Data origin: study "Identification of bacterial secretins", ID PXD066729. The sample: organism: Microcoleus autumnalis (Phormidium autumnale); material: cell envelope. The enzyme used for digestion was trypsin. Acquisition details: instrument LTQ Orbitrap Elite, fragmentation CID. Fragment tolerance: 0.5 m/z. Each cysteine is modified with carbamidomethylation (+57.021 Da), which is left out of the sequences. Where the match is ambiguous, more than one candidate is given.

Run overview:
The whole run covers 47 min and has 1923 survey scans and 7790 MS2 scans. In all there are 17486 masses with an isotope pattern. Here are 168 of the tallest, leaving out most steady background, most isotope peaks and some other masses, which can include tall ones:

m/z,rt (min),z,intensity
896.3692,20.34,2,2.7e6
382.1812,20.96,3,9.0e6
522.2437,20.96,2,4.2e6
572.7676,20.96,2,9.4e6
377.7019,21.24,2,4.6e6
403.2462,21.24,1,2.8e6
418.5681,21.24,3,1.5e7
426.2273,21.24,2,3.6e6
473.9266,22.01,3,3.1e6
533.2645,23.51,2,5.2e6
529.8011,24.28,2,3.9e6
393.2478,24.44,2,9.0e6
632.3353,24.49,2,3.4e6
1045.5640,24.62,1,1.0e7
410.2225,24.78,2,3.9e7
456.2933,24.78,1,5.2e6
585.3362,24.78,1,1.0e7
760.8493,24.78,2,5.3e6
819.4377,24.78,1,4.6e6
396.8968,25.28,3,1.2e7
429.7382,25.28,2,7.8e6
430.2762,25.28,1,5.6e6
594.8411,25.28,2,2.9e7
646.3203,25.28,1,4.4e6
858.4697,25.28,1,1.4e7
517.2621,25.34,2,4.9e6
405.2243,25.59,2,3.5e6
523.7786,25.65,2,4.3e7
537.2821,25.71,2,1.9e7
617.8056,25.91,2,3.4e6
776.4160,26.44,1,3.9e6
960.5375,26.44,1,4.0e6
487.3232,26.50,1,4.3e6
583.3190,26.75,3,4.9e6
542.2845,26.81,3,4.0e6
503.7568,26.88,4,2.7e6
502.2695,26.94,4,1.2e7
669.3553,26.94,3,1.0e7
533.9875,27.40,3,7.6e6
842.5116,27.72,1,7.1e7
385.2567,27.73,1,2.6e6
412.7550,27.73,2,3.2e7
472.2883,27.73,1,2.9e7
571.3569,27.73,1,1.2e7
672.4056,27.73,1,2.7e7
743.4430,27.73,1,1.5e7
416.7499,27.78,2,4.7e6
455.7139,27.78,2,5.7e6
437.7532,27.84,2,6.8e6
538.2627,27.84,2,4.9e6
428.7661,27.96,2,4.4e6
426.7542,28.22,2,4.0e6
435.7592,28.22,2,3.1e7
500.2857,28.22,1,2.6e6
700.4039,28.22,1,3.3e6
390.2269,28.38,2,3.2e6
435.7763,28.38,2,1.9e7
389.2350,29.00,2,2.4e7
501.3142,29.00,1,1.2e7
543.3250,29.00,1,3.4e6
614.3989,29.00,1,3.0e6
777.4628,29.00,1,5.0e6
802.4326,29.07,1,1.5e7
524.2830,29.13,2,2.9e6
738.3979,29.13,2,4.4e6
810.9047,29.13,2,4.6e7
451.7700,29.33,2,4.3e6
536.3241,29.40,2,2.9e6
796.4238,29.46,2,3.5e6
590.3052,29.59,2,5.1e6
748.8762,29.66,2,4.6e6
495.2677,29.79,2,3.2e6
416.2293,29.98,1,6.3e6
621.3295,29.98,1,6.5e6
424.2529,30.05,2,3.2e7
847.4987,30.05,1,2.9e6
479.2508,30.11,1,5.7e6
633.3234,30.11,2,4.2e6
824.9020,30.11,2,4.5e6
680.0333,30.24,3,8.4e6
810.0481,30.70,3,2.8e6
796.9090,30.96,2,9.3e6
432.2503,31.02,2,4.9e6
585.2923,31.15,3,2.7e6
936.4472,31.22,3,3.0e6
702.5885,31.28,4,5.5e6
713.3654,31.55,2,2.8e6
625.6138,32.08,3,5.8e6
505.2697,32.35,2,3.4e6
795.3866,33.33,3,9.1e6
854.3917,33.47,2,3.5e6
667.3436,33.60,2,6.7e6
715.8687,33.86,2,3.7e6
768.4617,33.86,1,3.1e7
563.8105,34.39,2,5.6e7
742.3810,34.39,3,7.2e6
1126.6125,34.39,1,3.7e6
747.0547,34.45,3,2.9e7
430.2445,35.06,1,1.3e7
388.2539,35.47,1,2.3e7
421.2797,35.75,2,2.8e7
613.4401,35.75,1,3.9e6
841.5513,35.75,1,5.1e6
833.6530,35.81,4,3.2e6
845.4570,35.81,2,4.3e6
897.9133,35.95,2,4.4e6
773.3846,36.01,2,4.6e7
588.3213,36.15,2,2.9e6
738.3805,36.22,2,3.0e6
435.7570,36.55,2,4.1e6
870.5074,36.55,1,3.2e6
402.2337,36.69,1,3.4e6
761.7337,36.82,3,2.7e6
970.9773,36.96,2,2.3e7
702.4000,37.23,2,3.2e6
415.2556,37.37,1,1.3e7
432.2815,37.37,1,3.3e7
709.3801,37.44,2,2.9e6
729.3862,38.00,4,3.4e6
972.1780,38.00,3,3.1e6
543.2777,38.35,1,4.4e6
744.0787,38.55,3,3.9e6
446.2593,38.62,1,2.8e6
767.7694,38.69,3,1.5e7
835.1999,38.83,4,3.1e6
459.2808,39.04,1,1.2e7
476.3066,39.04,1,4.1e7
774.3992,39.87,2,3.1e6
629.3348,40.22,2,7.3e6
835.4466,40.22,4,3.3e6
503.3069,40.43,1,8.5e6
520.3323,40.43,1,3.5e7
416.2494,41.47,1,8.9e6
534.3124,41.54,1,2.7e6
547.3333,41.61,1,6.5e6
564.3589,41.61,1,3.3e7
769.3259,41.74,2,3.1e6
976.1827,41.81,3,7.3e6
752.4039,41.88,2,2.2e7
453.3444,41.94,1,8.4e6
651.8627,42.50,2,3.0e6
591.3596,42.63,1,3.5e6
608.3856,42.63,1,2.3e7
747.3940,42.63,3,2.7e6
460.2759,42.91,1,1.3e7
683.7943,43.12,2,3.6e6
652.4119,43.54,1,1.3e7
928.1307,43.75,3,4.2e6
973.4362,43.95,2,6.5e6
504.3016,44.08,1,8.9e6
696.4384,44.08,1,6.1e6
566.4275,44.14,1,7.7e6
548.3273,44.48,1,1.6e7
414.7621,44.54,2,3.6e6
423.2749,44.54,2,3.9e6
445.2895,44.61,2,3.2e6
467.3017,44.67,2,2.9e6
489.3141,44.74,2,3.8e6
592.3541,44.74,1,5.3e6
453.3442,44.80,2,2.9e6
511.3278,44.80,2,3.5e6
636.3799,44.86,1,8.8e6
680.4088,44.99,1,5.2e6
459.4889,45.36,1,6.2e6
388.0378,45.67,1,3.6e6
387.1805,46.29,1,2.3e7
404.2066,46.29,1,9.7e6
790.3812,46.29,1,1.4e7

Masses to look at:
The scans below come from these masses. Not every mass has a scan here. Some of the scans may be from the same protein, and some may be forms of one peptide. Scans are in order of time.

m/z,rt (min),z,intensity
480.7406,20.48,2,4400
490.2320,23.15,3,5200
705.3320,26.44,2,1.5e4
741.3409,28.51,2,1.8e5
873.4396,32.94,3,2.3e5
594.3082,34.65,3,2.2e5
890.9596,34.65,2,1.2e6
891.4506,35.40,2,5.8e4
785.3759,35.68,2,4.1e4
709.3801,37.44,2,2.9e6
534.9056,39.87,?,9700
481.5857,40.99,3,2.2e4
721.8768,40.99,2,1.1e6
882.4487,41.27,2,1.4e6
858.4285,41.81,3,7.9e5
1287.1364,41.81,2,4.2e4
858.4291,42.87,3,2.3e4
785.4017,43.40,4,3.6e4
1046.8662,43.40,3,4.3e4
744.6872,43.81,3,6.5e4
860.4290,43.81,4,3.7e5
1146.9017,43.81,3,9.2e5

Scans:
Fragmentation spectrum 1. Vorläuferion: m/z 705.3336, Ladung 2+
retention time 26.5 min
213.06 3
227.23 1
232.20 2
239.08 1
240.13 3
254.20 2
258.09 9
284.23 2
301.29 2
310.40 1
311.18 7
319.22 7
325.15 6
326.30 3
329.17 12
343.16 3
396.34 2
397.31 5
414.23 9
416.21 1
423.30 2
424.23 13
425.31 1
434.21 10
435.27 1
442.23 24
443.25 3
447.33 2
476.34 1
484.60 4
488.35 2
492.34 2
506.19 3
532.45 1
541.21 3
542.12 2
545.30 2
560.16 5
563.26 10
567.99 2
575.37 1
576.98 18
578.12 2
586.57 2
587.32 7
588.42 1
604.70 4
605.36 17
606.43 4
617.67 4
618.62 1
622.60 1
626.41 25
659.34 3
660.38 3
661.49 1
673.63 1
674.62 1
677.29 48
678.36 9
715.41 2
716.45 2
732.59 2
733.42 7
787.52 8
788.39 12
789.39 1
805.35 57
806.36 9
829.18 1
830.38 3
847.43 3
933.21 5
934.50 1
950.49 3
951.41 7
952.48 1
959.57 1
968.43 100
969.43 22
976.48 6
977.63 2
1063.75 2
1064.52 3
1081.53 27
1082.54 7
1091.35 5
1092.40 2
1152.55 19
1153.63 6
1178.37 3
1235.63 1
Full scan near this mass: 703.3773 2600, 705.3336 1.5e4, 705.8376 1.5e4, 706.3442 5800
Fragment annotation: y2 (232.20), b3-H2O (240.13), b3 (258.09), b4-H2O (311.18), y3 (319.22), b4 (329.17), a5 (414.23), b5-H2O (424.23), b5-H2O isotope (425.31), y4 (434.21), y4 isotope (435.27), b5 (442.23), b5 isotope (443.25), y5 (563.26), y10++ (576.98), b6-H2O (587.32), b6-H2O isotope (588.42), b6 (605.36), b6 isotope (606.43), y11++ (626.41), y6-H2O (659.34), y6 (677.29), y6 isotope (678.36), b7-H2O (715.41), b7 (733.42), y7-NH3 (788.39), y7-NH3 isotope (789.39), y7 (805.35), y7 isotope (806.36), b8-NH3 (830.38), b8 (847.43), y8-H2O (950.49), y8-NH3 (951.41), y8-NH3 isotope (952.48), y8 (968.43), y8 isotope (969.43), b9 (976.48), b9 isotope (977.63), y9-NH3 (1064.52), y9 (1081.53), y9 isotope (1082.54), y10 (1152.55), y10 isotope (1153.63)
Suggested sequence: SAVALYQNEDSGR
Certainty: confident, 99%
Alternatives: none
Protein: Phytase (MXAN_5326, Q1D1J7, Myxococcus xanthus)

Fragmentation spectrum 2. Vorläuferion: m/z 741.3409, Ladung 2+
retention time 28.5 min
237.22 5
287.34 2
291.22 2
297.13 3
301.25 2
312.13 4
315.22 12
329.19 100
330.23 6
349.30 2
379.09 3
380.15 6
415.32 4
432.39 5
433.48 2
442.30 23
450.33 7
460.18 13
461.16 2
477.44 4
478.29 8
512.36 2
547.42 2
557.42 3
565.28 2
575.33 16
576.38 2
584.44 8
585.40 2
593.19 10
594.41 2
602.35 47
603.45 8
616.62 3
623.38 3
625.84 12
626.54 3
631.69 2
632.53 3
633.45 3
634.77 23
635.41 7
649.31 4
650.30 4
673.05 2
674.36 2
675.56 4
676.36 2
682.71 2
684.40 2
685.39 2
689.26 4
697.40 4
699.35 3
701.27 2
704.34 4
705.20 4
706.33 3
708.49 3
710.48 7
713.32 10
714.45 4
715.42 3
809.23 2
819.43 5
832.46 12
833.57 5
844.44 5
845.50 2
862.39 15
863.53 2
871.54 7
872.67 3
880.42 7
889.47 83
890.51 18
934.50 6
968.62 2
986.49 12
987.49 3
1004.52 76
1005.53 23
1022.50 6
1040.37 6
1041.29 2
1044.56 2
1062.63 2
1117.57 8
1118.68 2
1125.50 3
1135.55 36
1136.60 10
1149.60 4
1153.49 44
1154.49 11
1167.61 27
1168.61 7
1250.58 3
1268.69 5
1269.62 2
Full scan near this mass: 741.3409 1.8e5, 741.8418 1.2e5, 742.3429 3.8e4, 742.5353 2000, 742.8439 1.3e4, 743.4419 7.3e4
Fragment annotation: b4-H2O (297.13), b4 (315.22), y3 (329.19), y4 (442.30), a5 (450.33), b5-H2O (460.18), b5-H2O isotope (461.16), b5 (478.29), a6 (565.28), b6-H2O (575.33), b6-H2O isotope (576.38), b6 (593.19), y5 (602.35), y5 isotope (603.45), y11-H2O++ (625.84), y11++ (634.77), y6-H2O or y13++ (713.32), y7 (832.46), y7 isotope (833.57), b9-H2O (862.39), b9-H2O isotope (863.53), y8-H2O (871.54), y8-H2O isotope (872.67), b9 (880.42), y8 (889.47), y8 isotope (890.51), y9-H2O (986.49), y9 (1004.52), y9 isotope (1005.53), b10-H2O (1022.50), b10 (1040.37), b10 isotope (1041.29), a11 (1125.50), b11-H2O (1135.55), b11-H2O isotope (1136.60), y10-H2O (1149.60), b11 (1153.49), b11 isotope (1154.49), y10 (1167.61), y10 isotope (1168.61), y11 (1268.69), y11 isotope (1269.62)
Suggested sequence: GGVTYDGTECLPGR
Certainty: confident, 99%
Alternatives: none
Protein: Conserved domain protein (MXAN_6548, Q1CY53, Myxococcus xanthus)

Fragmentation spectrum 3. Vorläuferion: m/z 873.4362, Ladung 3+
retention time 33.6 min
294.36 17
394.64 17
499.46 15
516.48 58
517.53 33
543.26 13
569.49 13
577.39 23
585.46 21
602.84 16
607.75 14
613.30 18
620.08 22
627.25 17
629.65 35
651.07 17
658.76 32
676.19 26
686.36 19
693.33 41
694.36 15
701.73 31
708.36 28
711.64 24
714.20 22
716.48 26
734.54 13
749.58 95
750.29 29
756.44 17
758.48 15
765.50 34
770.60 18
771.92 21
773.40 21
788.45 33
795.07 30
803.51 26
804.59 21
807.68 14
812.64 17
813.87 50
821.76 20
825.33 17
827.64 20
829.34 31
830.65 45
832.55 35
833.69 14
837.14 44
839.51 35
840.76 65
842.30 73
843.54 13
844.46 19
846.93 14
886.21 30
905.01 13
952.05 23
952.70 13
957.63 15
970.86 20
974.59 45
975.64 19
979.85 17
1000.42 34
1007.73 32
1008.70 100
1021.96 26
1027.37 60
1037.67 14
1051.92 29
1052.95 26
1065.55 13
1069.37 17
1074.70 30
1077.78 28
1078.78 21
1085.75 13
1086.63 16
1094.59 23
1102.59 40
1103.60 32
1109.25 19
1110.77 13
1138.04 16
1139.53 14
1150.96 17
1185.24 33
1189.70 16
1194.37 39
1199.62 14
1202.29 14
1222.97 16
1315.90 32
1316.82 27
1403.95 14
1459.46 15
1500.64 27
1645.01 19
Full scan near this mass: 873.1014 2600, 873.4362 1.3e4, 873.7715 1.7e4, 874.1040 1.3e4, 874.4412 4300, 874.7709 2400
Fragment annotation: y5 (516.48), b14++ (658.76), y15++ (708.36), y7 (716.48), y8-NH3 (756.44), y8 (773.40), b9 (788.45), y9 (830.65), y17++ (837.14), b19-H2O++ (886.21), y11 (974.59), y11 isotope (975.64), b22++ (1008.70), b12 (1074.70), y12 (1102.59), y12 isotope (1103.60), b26-H2O++ (1185.24), b26++ (1194.37), b27++ (1222.97)
Suggested sequence: YPAAADAGATGQQ[Deamidated]LSIQGSGGLSANVGR
Certainty: doubtful, 35%
Alternatives: YPAAADAGATGQQLSIQ[Deamidated]GSGGLSANVGR (doubtful, 30%); YPAAADAGATGQ[Deamidated]QLSIQGSGGLSANVGR (doubtful, 20%); YPAAADAGATGQQLSIQGSGGLSANVGR with an M+1 precursor (doubtful, 10%)
Protein: Phytase (MXAN_5326, Q1D1J7, Myxococcus xanthus)

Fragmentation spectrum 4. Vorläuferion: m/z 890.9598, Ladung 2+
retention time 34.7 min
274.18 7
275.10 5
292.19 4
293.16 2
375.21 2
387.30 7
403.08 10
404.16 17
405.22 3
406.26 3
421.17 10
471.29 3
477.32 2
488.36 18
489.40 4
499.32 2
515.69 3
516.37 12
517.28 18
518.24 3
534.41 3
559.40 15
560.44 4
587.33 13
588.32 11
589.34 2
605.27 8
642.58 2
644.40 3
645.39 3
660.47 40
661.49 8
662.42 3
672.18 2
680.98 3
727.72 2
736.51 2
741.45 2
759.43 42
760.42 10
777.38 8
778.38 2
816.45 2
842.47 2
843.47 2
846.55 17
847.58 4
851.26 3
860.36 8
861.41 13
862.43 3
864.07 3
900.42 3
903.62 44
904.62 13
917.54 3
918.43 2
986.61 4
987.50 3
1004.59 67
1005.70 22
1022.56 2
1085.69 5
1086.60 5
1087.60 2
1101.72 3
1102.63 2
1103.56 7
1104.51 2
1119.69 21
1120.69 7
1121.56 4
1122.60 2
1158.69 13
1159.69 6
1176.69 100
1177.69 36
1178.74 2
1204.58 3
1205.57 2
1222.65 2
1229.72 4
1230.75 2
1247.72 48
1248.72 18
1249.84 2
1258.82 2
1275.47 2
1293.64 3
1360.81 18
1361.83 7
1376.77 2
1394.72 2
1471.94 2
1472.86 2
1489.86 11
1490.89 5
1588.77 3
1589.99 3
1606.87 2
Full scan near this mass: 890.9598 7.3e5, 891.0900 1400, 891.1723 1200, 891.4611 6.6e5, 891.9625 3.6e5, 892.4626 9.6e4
Fragment annotation: b2 (292.19), y3 (387.30), b3-H2O (403.08), b3-NH3 (404.16), b3-NH3 isotope (405.22), b3 (421.17), y4-NH3 (471.29), y4 (488.36), y4 isotope (489.40), b4-H2O (516.37), b4-NH3 (517.28), b4-NH3 isotope (518.24), b4 (534.41), y5 (559.40), b5-H2O (587.33), b5 (605.27), b6-H2O (644.40), y6 (660.47), y6 isotope (661.49), b6 (662.42), y14++ (680.98), y7-H2O (741.45), b7-H2O or y7 (759.43), b7 (777.38), b7 isotope (778.38), y8 (846.55), y8 isotope (847.58), b8-H2O (860.36), b8-NH3 (861.41), b8-NH3 isotope (862.43), y9 (903.62), y9 isotope (904.62), b9-H2O (917.54), y10-H2O (986.61), y10-H2O isotope (987.50), y10 (1004.59), y10 isotope (1005.70), b10 (1022.56), y11-H2O (1101.72), b11-H2O (1103.56), y11 (1119.69), y11 isotope (1120.69), b11 (1121.56), b11 isotope (1122.60), y12-H2O (1158.69), y12 (1176.69), y12 isotope (1177.69), b12-H2O (1204.58), b12 (1222.65), y13-H2O (1229.72), y13 (1247.72), y13 isotope (1248.72), b13 (1293.64), y14 (1360.81), y14 isotope (1361.83), b14-H2O (1376.77), b14 (1394.72), y15 (1489.86), b16-H2O (1588.77), b16 (1606.87)
Suggested sequence: QYELAGDTGSVTATLVR
Certainty: confident, 99%
Alternatives: none
Protein: Phytase (MXAN_5326, Q1D1J7, Myxococcus xanthus)

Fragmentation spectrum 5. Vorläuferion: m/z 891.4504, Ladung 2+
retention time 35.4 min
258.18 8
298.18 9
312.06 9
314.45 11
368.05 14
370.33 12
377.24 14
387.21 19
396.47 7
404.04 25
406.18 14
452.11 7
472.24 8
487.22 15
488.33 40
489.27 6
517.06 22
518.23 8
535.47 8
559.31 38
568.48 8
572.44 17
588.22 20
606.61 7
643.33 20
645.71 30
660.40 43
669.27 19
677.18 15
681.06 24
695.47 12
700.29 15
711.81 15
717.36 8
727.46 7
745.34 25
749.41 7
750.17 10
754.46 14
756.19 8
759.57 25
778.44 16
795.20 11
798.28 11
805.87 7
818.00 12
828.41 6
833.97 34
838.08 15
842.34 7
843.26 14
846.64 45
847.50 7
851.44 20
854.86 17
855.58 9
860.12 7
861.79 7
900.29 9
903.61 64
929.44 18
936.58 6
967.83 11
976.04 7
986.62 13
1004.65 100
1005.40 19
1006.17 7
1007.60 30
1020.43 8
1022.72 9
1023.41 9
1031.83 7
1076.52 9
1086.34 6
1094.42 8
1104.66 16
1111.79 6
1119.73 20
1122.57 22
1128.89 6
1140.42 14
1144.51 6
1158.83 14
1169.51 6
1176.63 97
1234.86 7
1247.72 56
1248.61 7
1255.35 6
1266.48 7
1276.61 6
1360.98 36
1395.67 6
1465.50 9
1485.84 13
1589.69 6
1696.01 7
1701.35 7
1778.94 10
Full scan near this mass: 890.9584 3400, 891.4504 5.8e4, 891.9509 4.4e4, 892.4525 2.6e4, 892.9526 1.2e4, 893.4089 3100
Against scan 4, this peptide measures about 0.98 Da heavier. Shared peaks include that scan's y8, y9, y10, y11, y12, y13, y14 and y14++.
Fragment annotation: y3-NH3 (370.33), y3 (387.21), b3-H2O (404.04), y4 (488.33), y4 isotope (489.27), b4 (535.47), y5 (559.31), b5-H2O (588.22), y6 (660.40), y14++ (681.06), y7 (759.57), b7 (778.44), y8-H2O (828.41), y8 (846.64), y8 isotope (847.50), y9 (903.61), b9 (936.58), y10-H2O (986.62), y10 (1004.65), b10 (1023.41), b11-H2O (1104.66), y11 (1119.73), b11 (1122.57), y12 (1176.63), y13 (1247.72), y13 isotope (1248.61), b13-H2O (1276.61), y14 (1360.98), b14 (1395.67), b16-H2O (1589.69)
Suggested sequence: Q[Deamidated]YELAGDTGSVTATLVR
Certainty: confident, 99%
Alternatives: none
Protein: Phytase (MXAN_5326, Q1D1J7, Myxococcus xanthus)

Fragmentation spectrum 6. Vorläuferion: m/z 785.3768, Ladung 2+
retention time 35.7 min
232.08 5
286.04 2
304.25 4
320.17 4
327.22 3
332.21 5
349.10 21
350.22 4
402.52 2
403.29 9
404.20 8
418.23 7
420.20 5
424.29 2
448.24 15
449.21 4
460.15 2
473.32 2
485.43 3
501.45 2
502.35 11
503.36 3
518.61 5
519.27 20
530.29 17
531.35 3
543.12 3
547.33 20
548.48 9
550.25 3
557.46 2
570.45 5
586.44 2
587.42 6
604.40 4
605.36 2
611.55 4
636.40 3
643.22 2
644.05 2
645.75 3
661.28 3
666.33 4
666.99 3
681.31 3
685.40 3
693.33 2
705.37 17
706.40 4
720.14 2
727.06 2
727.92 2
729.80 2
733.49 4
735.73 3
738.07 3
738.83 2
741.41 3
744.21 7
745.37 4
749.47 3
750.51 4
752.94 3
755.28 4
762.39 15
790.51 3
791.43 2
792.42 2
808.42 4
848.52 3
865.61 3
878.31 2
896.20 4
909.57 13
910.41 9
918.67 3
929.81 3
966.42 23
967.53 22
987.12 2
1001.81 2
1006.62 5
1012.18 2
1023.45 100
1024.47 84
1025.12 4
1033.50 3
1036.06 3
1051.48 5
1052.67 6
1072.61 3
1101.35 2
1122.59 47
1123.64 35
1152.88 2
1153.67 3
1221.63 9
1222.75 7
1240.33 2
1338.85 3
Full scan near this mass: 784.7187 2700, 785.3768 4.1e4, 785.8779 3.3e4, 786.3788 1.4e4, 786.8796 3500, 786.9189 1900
Fragment annotation: y2 (232.08), b3-NH3 (332.21), b3 (349.10), b3 isotope (350.22), y4 (418.23), a4 (420.20), b4 (448.24), b4 isotope (449.21), y5-NH3 (502.35), y5-NH3 isotope (503.36), y5 (519.27), b5-NH3 (530.29), b5-NH3 isotope (531.35), b5 (547.33), b5 isotope (548.48), b6 (604.40), b7 (661.28), y6 (705.37), y6 isotope (706.40), y7 (762.39), b8 (808.42), b9-NH3 (848.52), y8 (909.57), y8 isotope (910.41), y9 (966.42), y10 (1023.45), b10-H2O (1033.50), b10 (1051.48), y11 (1122.59), y11 isotope (1123.64), y12 (1221.63), y12 isotope (1222.75)
Suggested sequence: YGQVVGGFGWTADGR
Certainty: confident, 99%
Alternatives: none
Protein: Conserved domain protein (MXAN_6548, Q1CY53, Myxococcus xanthus)

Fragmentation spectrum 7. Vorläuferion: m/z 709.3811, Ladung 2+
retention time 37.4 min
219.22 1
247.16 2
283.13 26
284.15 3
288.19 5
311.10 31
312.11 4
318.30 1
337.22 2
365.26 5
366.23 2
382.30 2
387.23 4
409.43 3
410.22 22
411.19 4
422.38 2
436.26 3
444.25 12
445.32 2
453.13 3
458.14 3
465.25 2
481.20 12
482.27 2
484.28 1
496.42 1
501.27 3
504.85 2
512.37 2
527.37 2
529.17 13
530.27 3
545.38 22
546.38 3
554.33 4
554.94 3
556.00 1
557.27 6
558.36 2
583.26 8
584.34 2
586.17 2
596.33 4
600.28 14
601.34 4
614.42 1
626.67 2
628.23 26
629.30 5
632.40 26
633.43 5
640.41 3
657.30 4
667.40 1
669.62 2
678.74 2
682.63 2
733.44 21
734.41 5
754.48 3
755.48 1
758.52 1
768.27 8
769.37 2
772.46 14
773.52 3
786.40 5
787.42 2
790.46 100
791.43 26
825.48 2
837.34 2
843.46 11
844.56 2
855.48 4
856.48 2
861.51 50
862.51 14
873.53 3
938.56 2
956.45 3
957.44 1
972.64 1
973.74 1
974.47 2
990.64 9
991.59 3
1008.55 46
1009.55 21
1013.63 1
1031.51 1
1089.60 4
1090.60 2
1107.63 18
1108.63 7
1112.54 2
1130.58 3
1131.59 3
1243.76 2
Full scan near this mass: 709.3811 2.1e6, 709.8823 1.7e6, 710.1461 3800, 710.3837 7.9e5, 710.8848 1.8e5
Fragment annotation: a2 (283.13), y2 (288.19), b2 (311.10), y3 (387.23), b3 (410.22), b3 isotope (411.19), y4 (444.25), y4 isotope (445.32), a4 (529.17), y5 (545.38), y5 isotope (546.38), y11++ (554.33), b4 (557.27), b4 isotope (558.36), a5 (600.28), b5 (628.23), b5 isotope (629.30), y6 (632.40), y6 isotope (633.43), y7 (733.44), y7 isotope (734.41), y8-H2O (772.46), b7 (786.40), b7 isotope (787.42), y8 (790.46), y8 isotope (791.43), y9-H2O (843.46), b8-H2O (855.48), b8-H2O isotope (856.48), y9 (861.51), y9 isotope (862.51), b8 (873.53), b9-H2O (956.45), b9-H2O isotope (957.44), b9 (974.47), y10-H2O (990.64), y10 (1008.55), y10 isotope (1009.55), b10 (1031.51), y11-H2O (1089.60), y11 (1107.63), y11 isotope (1108.63), b11 (1130.58), b12 (1243.76)
Suggested sequence: FYVFAGTSTGVLR
Certainty: confident, 99%
Alternatives: none
Protein: Phytase (MXAN_5326, Q1D1J7, Myxococcus xanthus)

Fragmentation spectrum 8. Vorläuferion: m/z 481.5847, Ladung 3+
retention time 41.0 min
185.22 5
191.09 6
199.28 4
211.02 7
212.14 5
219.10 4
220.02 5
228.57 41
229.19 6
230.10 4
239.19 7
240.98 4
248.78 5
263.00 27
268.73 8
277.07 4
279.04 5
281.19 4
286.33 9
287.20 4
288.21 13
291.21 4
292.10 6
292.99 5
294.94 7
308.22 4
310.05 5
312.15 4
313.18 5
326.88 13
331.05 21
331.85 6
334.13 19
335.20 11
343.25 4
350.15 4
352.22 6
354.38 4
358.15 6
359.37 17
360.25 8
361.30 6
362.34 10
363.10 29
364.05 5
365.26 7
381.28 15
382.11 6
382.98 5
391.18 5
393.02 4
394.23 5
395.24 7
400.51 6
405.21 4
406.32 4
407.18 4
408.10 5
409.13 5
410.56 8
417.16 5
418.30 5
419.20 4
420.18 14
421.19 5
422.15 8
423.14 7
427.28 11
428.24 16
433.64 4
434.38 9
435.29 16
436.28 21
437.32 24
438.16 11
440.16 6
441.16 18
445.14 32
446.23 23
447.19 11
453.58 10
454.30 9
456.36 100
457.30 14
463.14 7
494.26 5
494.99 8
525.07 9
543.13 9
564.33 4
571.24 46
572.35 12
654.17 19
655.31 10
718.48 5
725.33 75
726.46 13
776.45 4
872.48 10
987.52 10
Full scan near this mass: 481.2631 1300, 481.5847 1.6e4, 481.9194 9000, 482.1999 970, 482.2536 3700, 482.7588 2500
Fragment annotation: y4++ (228.57), y5++ (286.33), y2 (288.21), y3 (359.37), b7++ (363.10), y7++ (395.24), b4-H2O (436.28), b4 (454.30), y4 (456.36), y4 isotope (457.30), b5 (525.07), b10++ (543.13), y5 (571.24), y5 isotope (572.35), b6 (654.17), b6 isotope (655.31), y6 (718.48), b7 (725.33), b7 isotope (726.46), b8 (872.48), b9 (987.52)
Suggested sequence: WPAVAEAFDPALR
Certainty: confident, 99%
Alternatives: none
Protein: Phytase (MXAN_5326, Q1D1J7, Myxococcus xanthus)

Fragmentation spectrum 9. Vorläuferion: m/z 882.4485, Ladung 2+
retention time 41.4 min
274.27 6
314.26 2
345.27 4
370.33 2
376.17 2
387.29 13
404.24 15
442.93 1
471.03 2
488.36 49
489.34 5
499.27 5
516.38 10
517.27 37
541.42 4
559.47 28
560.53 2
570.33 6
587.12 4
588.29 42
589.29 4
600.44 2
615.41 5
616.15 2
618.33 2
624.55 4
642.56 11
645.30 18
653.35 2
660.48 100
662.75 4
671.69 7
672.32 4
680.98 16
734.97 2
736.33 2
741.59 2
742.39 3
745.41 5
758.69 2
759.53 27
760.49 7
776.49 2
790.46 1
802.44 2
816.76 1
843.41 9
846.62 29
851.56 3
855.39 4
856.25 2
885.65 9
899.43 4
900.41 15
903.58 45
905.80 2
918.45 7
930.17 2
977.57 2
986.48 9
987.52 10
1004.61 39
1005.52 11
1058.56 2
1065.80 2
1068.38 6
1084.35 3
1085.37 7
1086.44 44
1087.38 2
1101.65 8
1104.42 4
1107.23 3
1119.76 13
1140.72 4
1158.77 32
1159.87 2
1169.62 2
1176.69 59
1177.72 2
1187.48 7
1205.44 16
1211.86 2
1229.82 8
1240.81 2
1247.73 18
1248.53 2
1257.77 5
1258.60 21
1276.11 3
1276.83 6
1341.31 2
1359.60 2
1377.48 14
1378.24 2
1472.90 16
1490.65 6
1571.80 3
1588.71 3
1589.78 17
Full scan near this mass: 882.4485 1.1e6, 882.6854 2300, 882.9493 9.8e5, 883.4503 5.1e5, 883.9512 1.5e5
Against scan 4, the neutral mass is about 17.02 Da lighter. The peaks in common include that scan's y6, y8, y9, y10, y11, y12, y13 and y14++. Moved by the same mass: that scan's b3 to 404.24, b4 to 517.27, b5 to 588.29, b6 to 645.30, b11 to 1104.42.
Fragment annotation: y2 (274.27), y3-NH3 (370.33), a3 (376.17), y3 (387.29), b3 (404.24), y4 (488.36), b4-H2O (499.27), b4 (517.27), y5-H2O (541.42), y5 (559.47), y5 isotope (560.53), b5-H2O (570.33), b5 (588.29), b5 isotope (589.29), y13++ (624.55), b6 (645.30), y6 (660.48), y14++ (680.98), y7-H2O (741.59), b7-H2O (742.39), y15++ (745.41), y7 (759.53), b8-H2O (843.41), y8 (846.62), y9-H2O (885.65), b9-H2O (900.41), y9 (903.58), b9 (918.45), b10-H2O or y10-NH3 (987.52), y10 (1004.61), b11-H2O (1086.44), b11-H2O isotope (1087.38), y11-H2O (1101.65), b11 (1104.42), y11 (1119.76), y12 (1176.69), y12 isotope (1177.72), b12-H2O (1187.48), b12 (1205.44), y13-H2O (1229.82), y13 (1247.73), b13-H2O (1258.60), b14-H2O (1359.60), b15 (1490.65), b16-H2O (1571.80), b16 (1589.78)
Suggested sequence: [Gln->pyro-Glu]-QYELAGDTGSVTATLVR
Certainty: confident, 99%
Alternatives: none
Protein: Phytase (MXAN_5326, Q1D1J7, Myxococcus xanthus)

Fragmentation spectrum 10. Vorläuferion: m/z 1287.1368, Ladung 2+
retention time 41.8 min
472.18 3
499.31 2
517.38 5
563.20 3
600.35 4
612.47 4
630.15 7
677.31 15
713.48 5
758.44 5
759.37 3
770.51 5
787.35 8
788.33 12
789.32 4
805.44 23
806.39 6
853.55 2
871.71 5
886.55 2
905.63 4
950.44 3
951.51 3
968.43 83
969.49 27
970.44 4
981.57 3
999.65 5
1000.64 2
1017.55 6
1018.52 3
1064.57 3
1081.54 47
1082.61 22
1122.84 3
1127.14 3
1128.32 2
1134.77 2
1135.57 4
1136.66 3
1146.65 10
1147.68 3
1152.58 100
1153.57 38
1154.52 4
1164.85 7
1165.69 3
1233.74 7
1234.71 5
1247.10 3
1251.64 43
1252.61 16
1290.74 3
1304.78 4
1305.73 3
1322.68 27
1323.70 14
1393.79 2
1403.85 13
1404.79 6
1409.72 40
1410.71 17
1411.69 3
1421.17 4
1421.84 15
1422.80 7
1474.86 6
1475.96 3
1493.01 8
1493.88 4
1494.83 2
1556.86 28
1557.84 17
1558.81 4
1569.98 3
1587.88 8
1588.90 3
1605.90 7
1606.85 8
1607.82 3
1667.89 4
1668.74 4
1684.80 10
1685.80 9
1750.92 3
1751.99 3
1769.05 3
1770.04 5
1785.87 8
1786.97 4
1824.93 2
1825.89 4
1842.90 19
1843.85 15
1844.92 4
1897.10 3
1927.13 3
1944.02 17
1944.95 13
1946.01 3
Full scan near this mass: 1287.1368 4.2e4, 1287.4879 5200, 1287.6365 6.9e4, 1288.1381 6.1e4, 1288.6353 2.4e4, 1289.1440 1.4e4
Relative to scan 1, this peptide measures about 1163.61 Da heavier. Recurring here: that scan's y5, y6, y7, y8, y9 and y10. Shifted by that mass: that scan's b3 to 1421.84 (b15 here), b5 to 1605.90 (b17 here), b6 to 1769.05 (b18 here), b7 to 1897.10 (b19 here).
Fragment annotation: b6-H2O (499.31), b6 (517.38), y5 (563.20), b7-H2O (612.47), y6 (677.31), b8-H2O (713.48), b9-H2O (770.51), y7-H2O (787.35), y7-NH3 or b9 (788.33), y7 (805.44), y7 isotope (806.39), y8-H2O (950.44), y8-NH3 (951.51), y8 (968.43), y8 isotope (969.49), b11-H2O (999.65), b11 (1017.55), b11 isotope (1018.52), y9-NH3 (1064.57), y9 (1081.54), y9 isotope (1082.61), y10-NH3 (1135.57), b12-H2O (1146.65), y10 (1152.58), y10 isotope (1153.57), y11 or b13 (1251.64), y12 or b14 (1322.68), a15 (1393.79), b15-H2O (1403.85), y13 (1409.72), y13 isotope (1410.71), b15 (1421.84), b15 isotope (1422.80), b16-H2O (1474.86), b16-H2O isotope (1475.96), y14 (1556.86), y14 isotope (1557.84), b17-H2O (1587.88), b17 (1605.90), b17 isotope (1606.85), y15-NH3 (1667.89), y15-NH3 isotope (1668.74), y15 (1684.80), y15 isotope (1685.80), b18-H2O (1750.92), b18-NH3 (1751.99), b18 (1769.05), y16 (1785.87), y16 isotope (1786.97), y17-H2O (1824.93), y17-NH3 (1825.89), y17 (1842.90), y17 isotope (1843.85), b19 (1897.10), y18 (1944.02), y18 isotope (1944.95)
Suggested sequence: IGAAGFLTGTQFSAVALYQNEDSGR
Certainty: confident, 99%
Alternatives: none
Protein: Phytase (MXAN_5326, Q1D1J7, Myxococcus xanthus)

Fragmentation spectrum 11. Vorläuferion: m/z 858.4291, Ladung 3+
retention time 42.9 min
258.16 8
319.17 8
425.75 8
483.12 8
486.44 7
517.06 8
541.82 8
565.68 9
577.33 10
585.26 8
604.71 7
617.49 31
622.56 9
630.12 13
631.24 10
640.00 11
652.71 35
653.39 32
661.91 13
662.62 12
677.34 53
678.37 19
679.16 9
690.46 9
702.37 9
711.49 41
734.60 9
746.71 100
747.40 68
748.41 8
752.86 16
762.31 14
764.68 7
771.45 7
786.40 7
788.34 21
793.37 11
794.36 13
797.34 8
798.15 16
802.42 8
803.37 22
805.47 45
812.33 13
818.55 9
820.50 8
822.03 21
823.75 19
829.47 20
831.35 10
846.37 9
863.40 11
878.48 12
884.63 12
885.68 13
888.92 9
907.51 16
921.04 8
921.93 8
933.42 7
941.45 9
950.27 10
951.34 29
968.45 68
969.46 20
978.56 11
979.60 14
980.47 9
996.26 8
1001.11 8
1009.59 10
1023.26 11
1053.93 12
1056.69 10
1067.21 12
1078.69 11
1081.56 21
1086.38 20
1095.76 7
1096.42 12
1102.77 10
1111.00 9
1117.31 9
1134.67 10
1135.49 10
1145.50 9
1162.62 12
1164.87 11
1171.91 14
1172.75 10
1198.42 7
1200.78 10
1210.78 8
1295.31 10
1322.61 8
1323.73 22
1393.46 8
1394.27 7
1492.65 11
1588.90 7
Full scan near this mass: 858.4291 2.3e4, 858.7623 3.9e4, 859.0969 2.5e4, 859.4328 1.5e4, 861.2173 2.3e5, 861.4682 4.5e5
The same neutral mass as scan 10, at another charge. The peaks in common include that scan's y6, y7, y8 and y9.
Fragment annotation: y3 (319.17), b13-H2O++ (617.49), b14-H2O++ or y12-H2O++ (652.71), y12++ or b14++ (661.91), y6 (677.34), y6 isotope (678.37), b15-H2O++ (702.37), b15++ (711.49), b16++ (746.71), b9-NH3 (771.45), y7-NH3 or b9 (788.34), y7 (805.47), y17++ (921.93), y8 (968.45), y8 isotope (969.46), y9 (1081.56), y20++ (1102.77), b23-H2O++ (1162.62), b23++ (1171.91), y12 or b14 (1322.61), b17-NH3 (1588.90)
Suggested sequence: IGAAGFLTGTQFSAVALYQNEDSGR
Certainty: confident, 99%
Alternatives: none
Protein: Phytase (MXAN_5326, Q1D1J7, Myxococcus xanthus)

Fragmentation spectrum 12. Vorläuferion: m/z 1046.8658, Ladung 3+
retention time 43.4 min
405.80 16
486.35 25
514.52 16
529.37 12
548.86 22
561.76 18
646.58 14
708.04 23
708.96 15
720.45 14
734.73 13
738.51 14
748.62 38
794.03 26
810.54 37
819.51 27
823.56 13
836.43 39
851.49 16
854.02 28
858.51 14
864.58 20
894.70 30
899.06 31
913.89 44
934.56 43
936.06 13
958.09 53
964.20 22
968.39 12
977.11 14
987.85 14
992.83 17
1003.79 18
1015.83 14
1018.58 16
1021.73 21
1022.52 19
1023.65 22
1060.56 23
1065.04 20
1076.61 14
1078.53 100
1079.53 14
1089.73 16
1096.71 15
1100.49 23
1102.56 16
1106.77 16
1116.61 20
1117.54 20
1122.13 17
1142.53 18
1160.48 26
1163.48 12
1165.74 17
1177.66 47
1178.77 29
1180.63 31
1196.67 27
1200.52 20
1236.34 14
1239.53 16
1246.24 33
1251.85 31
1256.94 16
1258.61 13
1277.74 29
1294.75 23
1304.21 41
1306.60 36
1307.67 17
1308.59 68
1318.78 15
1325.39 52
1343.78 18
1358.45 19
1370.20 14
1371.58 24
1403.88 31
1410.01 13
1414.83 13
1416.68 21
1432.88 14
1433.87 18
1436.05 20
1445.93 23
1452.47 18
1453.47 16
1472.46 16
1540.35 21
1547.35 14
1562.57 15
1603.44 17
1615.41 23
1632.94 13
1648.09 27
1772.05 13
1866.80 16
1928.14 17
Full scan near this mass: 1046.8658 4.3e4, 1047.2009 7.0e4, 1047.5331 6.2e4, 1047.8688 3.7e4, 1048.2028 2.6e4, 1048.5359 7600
Fragment annotation: b15-H2O++ (708.04), y6 (748.62), b9 (810.54), y7 (819.51), b18++ (851.49), y16++ (854.02), b19-H2O++ (899.06), y8 (934.56), y10-H2O (1060.56), y20++ (1065.04), y10 (1078.53), y10 isotope (1079.53), y11 (1177.66), y11 isotope (1178.77), b14-H2O (1251.85), y25++ (1294.75), b27-H2O++ (1304.21), b28++ (1370.20), b29-H2O++ (1410.01), b15-H2O (1414.83), b15 (1432.88)
Suggested sequence: PVALAVTASSLGTTYPDGLFVGSDAFSNPQR
Certainty: fairly confident, 90%
Alternatives: none
Protein: Phytase (MXAN_5326, Q1D1J7, Myxococcus xanthus)

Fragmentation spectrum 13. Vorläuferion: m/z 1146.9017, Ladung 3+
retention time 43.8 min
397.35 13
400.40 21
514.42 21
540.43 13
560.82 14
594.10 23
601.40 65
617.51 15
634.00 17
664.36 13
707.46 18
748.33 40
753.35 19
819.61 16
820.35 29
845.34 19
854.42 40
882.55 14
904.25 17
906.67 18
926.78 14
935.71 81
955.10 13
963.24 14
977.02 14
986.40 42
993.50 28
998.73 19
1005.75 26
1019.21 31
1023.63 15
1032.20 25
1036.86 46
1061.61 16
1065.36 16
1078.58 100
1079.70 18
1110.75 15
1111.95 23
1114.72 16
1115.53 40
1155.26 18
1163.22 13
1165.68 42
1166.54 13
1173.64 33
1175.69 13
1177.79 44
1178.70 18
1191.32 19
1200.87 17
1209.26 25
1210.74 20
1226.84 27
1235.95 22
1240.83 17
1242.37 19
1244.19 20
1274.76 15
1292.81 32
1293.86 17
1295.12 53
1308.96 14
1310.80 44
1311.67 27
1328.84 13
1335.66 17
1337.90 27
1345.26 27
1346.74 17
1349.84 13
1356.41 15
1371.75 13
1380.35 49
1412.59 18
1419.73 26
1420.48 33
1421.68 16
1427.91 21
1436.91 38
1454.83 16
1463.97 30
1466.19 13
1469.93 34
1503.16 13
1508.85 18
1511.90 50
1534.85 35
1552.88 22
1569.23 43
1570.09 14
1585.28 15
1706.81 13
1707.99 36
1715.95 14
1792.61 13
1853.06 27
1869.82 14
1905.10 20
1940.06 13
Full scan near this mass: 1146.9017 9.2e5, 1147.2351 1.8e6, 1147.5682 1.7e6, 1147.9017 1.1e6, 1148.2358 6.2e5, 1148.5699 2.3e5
Against scan 12, the neutral mass is about 300.11 Da heavier. Recurring here: scan 12's y6, y7, y10, y11 and y20++. Moved by the same mass: that scan's b9 to 1110.75 (b12 here).
Fragment annotation: y3 (400.40), y4 (514.42), y5 (601.40), y6 (748.33), y7 (819.61), b19-H2O++ (906.67), y17++ (935.71), y18++ (986.40), b11 (1023.63), y19++ (1036.86), y20++ (1065.36), y10 (1078.58), y10 isotope (1079.70), b12 (1110.75), y11 (1177.79), y11 isotope (1178.70), b25-H2O++ (1200.87), y24++ or b26-H2O++ (1244.19), b14-H2O (1292.81), b14-H2O isotope (1293.86), b14 or b27++ (1310.80), b15-H2O (1349.84), b29++ or y13-H2O (1419.73), b32++ (1569.23), y16 (1706.81), y17 (1869.82)
Suggested sequence: ANDPVALAVTASSLGTTYPDGLFVGSDAFSNPQR
Certainty: fairly confident, 90%
Alternatives: none
Protein: Phytase (MXAN_5326, Q1D1J7, Myxococcus xanthus)

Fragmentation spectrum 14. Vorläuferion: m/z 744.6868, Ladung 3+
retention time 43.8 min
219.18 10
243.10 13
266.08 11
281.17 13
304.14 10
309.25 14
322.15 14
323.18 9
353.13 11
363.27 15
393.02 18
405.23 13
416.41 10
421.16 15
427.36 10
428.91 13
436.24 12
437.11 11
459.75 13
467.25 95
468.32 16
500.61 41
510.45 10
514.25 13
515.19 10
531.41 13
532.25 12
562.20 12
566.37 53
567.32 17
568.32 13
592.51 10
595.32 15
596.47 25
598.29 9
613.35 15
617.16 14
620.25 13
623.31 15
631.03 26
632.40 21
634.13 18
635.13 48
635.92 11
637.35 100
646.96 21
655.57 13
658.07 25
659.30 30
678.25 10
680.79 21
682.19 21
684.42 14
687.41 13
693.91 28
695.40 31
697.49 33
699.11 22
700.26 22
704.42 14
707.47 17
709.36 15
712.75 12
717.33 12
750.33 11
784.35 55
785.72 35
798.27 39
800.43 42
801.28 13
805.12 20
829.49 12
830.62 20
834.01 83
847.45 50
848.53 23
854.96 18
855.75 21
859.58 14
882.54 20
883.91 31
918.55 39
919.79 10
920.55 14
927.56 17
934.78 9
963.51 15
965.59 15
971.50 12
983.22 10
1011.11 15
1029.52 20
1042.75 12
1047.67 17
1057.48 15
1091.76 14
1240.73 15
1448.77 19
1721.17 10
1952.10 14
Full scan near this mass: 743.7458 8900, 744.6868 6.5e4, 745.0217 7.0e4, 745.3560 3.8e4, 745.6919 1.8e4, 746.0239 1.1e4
Fragment annotation: y2 (304.14), y6++ (393.02), y3 (467.25), y3 isotope (468.32), y4 (566.37), y4 isotope (567.32), b12++ (596.47), y5-NH3 (620.25), b6 (635.13), y5 (637.35), y12++ (658.07), y6 (784.35), b16++ (798.27), b8-H2O (829.49), b17++ (834.01), b8 (847.45), b8 isotope (848.53), b18++ (883.91), b9 (918.55), b20++ (1029.52), b15 (1448.77)
Suggested sequence: N[Deamidated]GEGYILVADTGADAFAVYER
Certainty: fairly confident, 95%
Alternatives: none
Protein: Phytase (MXAN_5326, Q1D1J7, Myxococcus xanthus)

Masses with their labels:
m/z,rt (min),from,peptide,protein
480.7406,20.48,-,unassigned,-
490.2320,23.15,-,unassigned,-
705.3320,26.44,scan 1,SAVALYQNEDSGR,Phytase (Q1D1J7)
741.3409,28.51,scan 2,GGVTYDGTECLPGR,Conserved domain protein (Q1CY53)
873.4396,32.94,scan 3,YPAAADAGATGQQ[Deamidated]LSIQGSGGLSANVGR (modification uncertain),Phytase (Q1D1J7)
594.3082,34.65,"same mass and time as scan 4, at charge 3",QYELAGDTGSVTATLVR,Phytase (Q1D1J7)
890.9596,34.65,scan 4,QYELAGDTGSVTATLVR,Phytase (Q1D1J7)
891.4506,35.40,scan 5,Q[Deamidated]YELAGDTGSVTATLVR,Phytase (Q1D1J7)
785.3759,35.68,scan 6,YGQVVGGFGWTADGR,Conserved domain protein (Q1CY53)
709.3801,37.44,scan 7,FYVFAGTSTGVLR,Phytase (Q1D1J7)
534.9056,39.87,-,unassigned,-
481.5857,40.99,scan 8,WPAVAEAFDPALR,Phytase (Q1D1J7)
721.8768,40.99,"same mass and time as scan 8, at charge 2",WPAVAEAFDPALR,Phytase (Q1D1J7)
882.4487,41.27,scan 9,[Gln->pyro-Glu]-QYELAGDTGSVTATLVR,Phytase (Q1D1J7)
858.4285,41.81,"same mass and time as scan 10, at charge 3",IGAAGFLTGTQFSAVALYQNEDSGR,Phytase (Q1D1J7)
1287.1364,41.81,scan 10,IGAAGFLTGTQFSAVALYQNEDSGR,Phytase (Q1D1J7)
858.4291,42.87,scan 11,IGAAGFLTGTQFSAVALYQNEDSGR,Phytase (Q1D1J7)
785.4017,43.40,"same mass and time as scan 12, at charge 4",PVALAVTASSLGTTYPDGLFVGSDAFSNPQR,Phytase (Q1D1J7)
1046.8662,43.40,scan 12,PVALAVTASSLGTTYPDGLFVGSDAFSNPQR,Phytase (Q1D1J7)
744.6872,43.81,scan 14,N[Deamidated]GEGYILVADTGADAFAVYER,Phytase (Q1D1J7)
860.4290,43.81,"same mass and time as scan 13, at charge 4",ANDPVALAVTASSLGTTYPDGLFVGSDAFSNPQR,Phytase (Q1D1J7)
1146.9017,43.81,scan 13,ANDPVALAVTASSLGTTYPDGLFVGSDAFSNPQR,Phytase (Q1D1J7)

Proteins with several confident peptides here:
- Scans 1, 3, 4, 5, 7, 8, 9, 10, 11, 12, 13 and 14: 9 peptides of Phytase (MXAN_5326, Q1D1J7, Myxococcus xanthus). These scans cover residues 133-187, 219-246, 254-274, 295-328 and 334-346 of its 416 residues.
- Scans 2 and 6: 2 peptides of Conserved domain protein (MXAN_6548, Q1CY53, Myxococcus xanthus). These scans cover residues 177-190 and 287-301 of its 315 residues.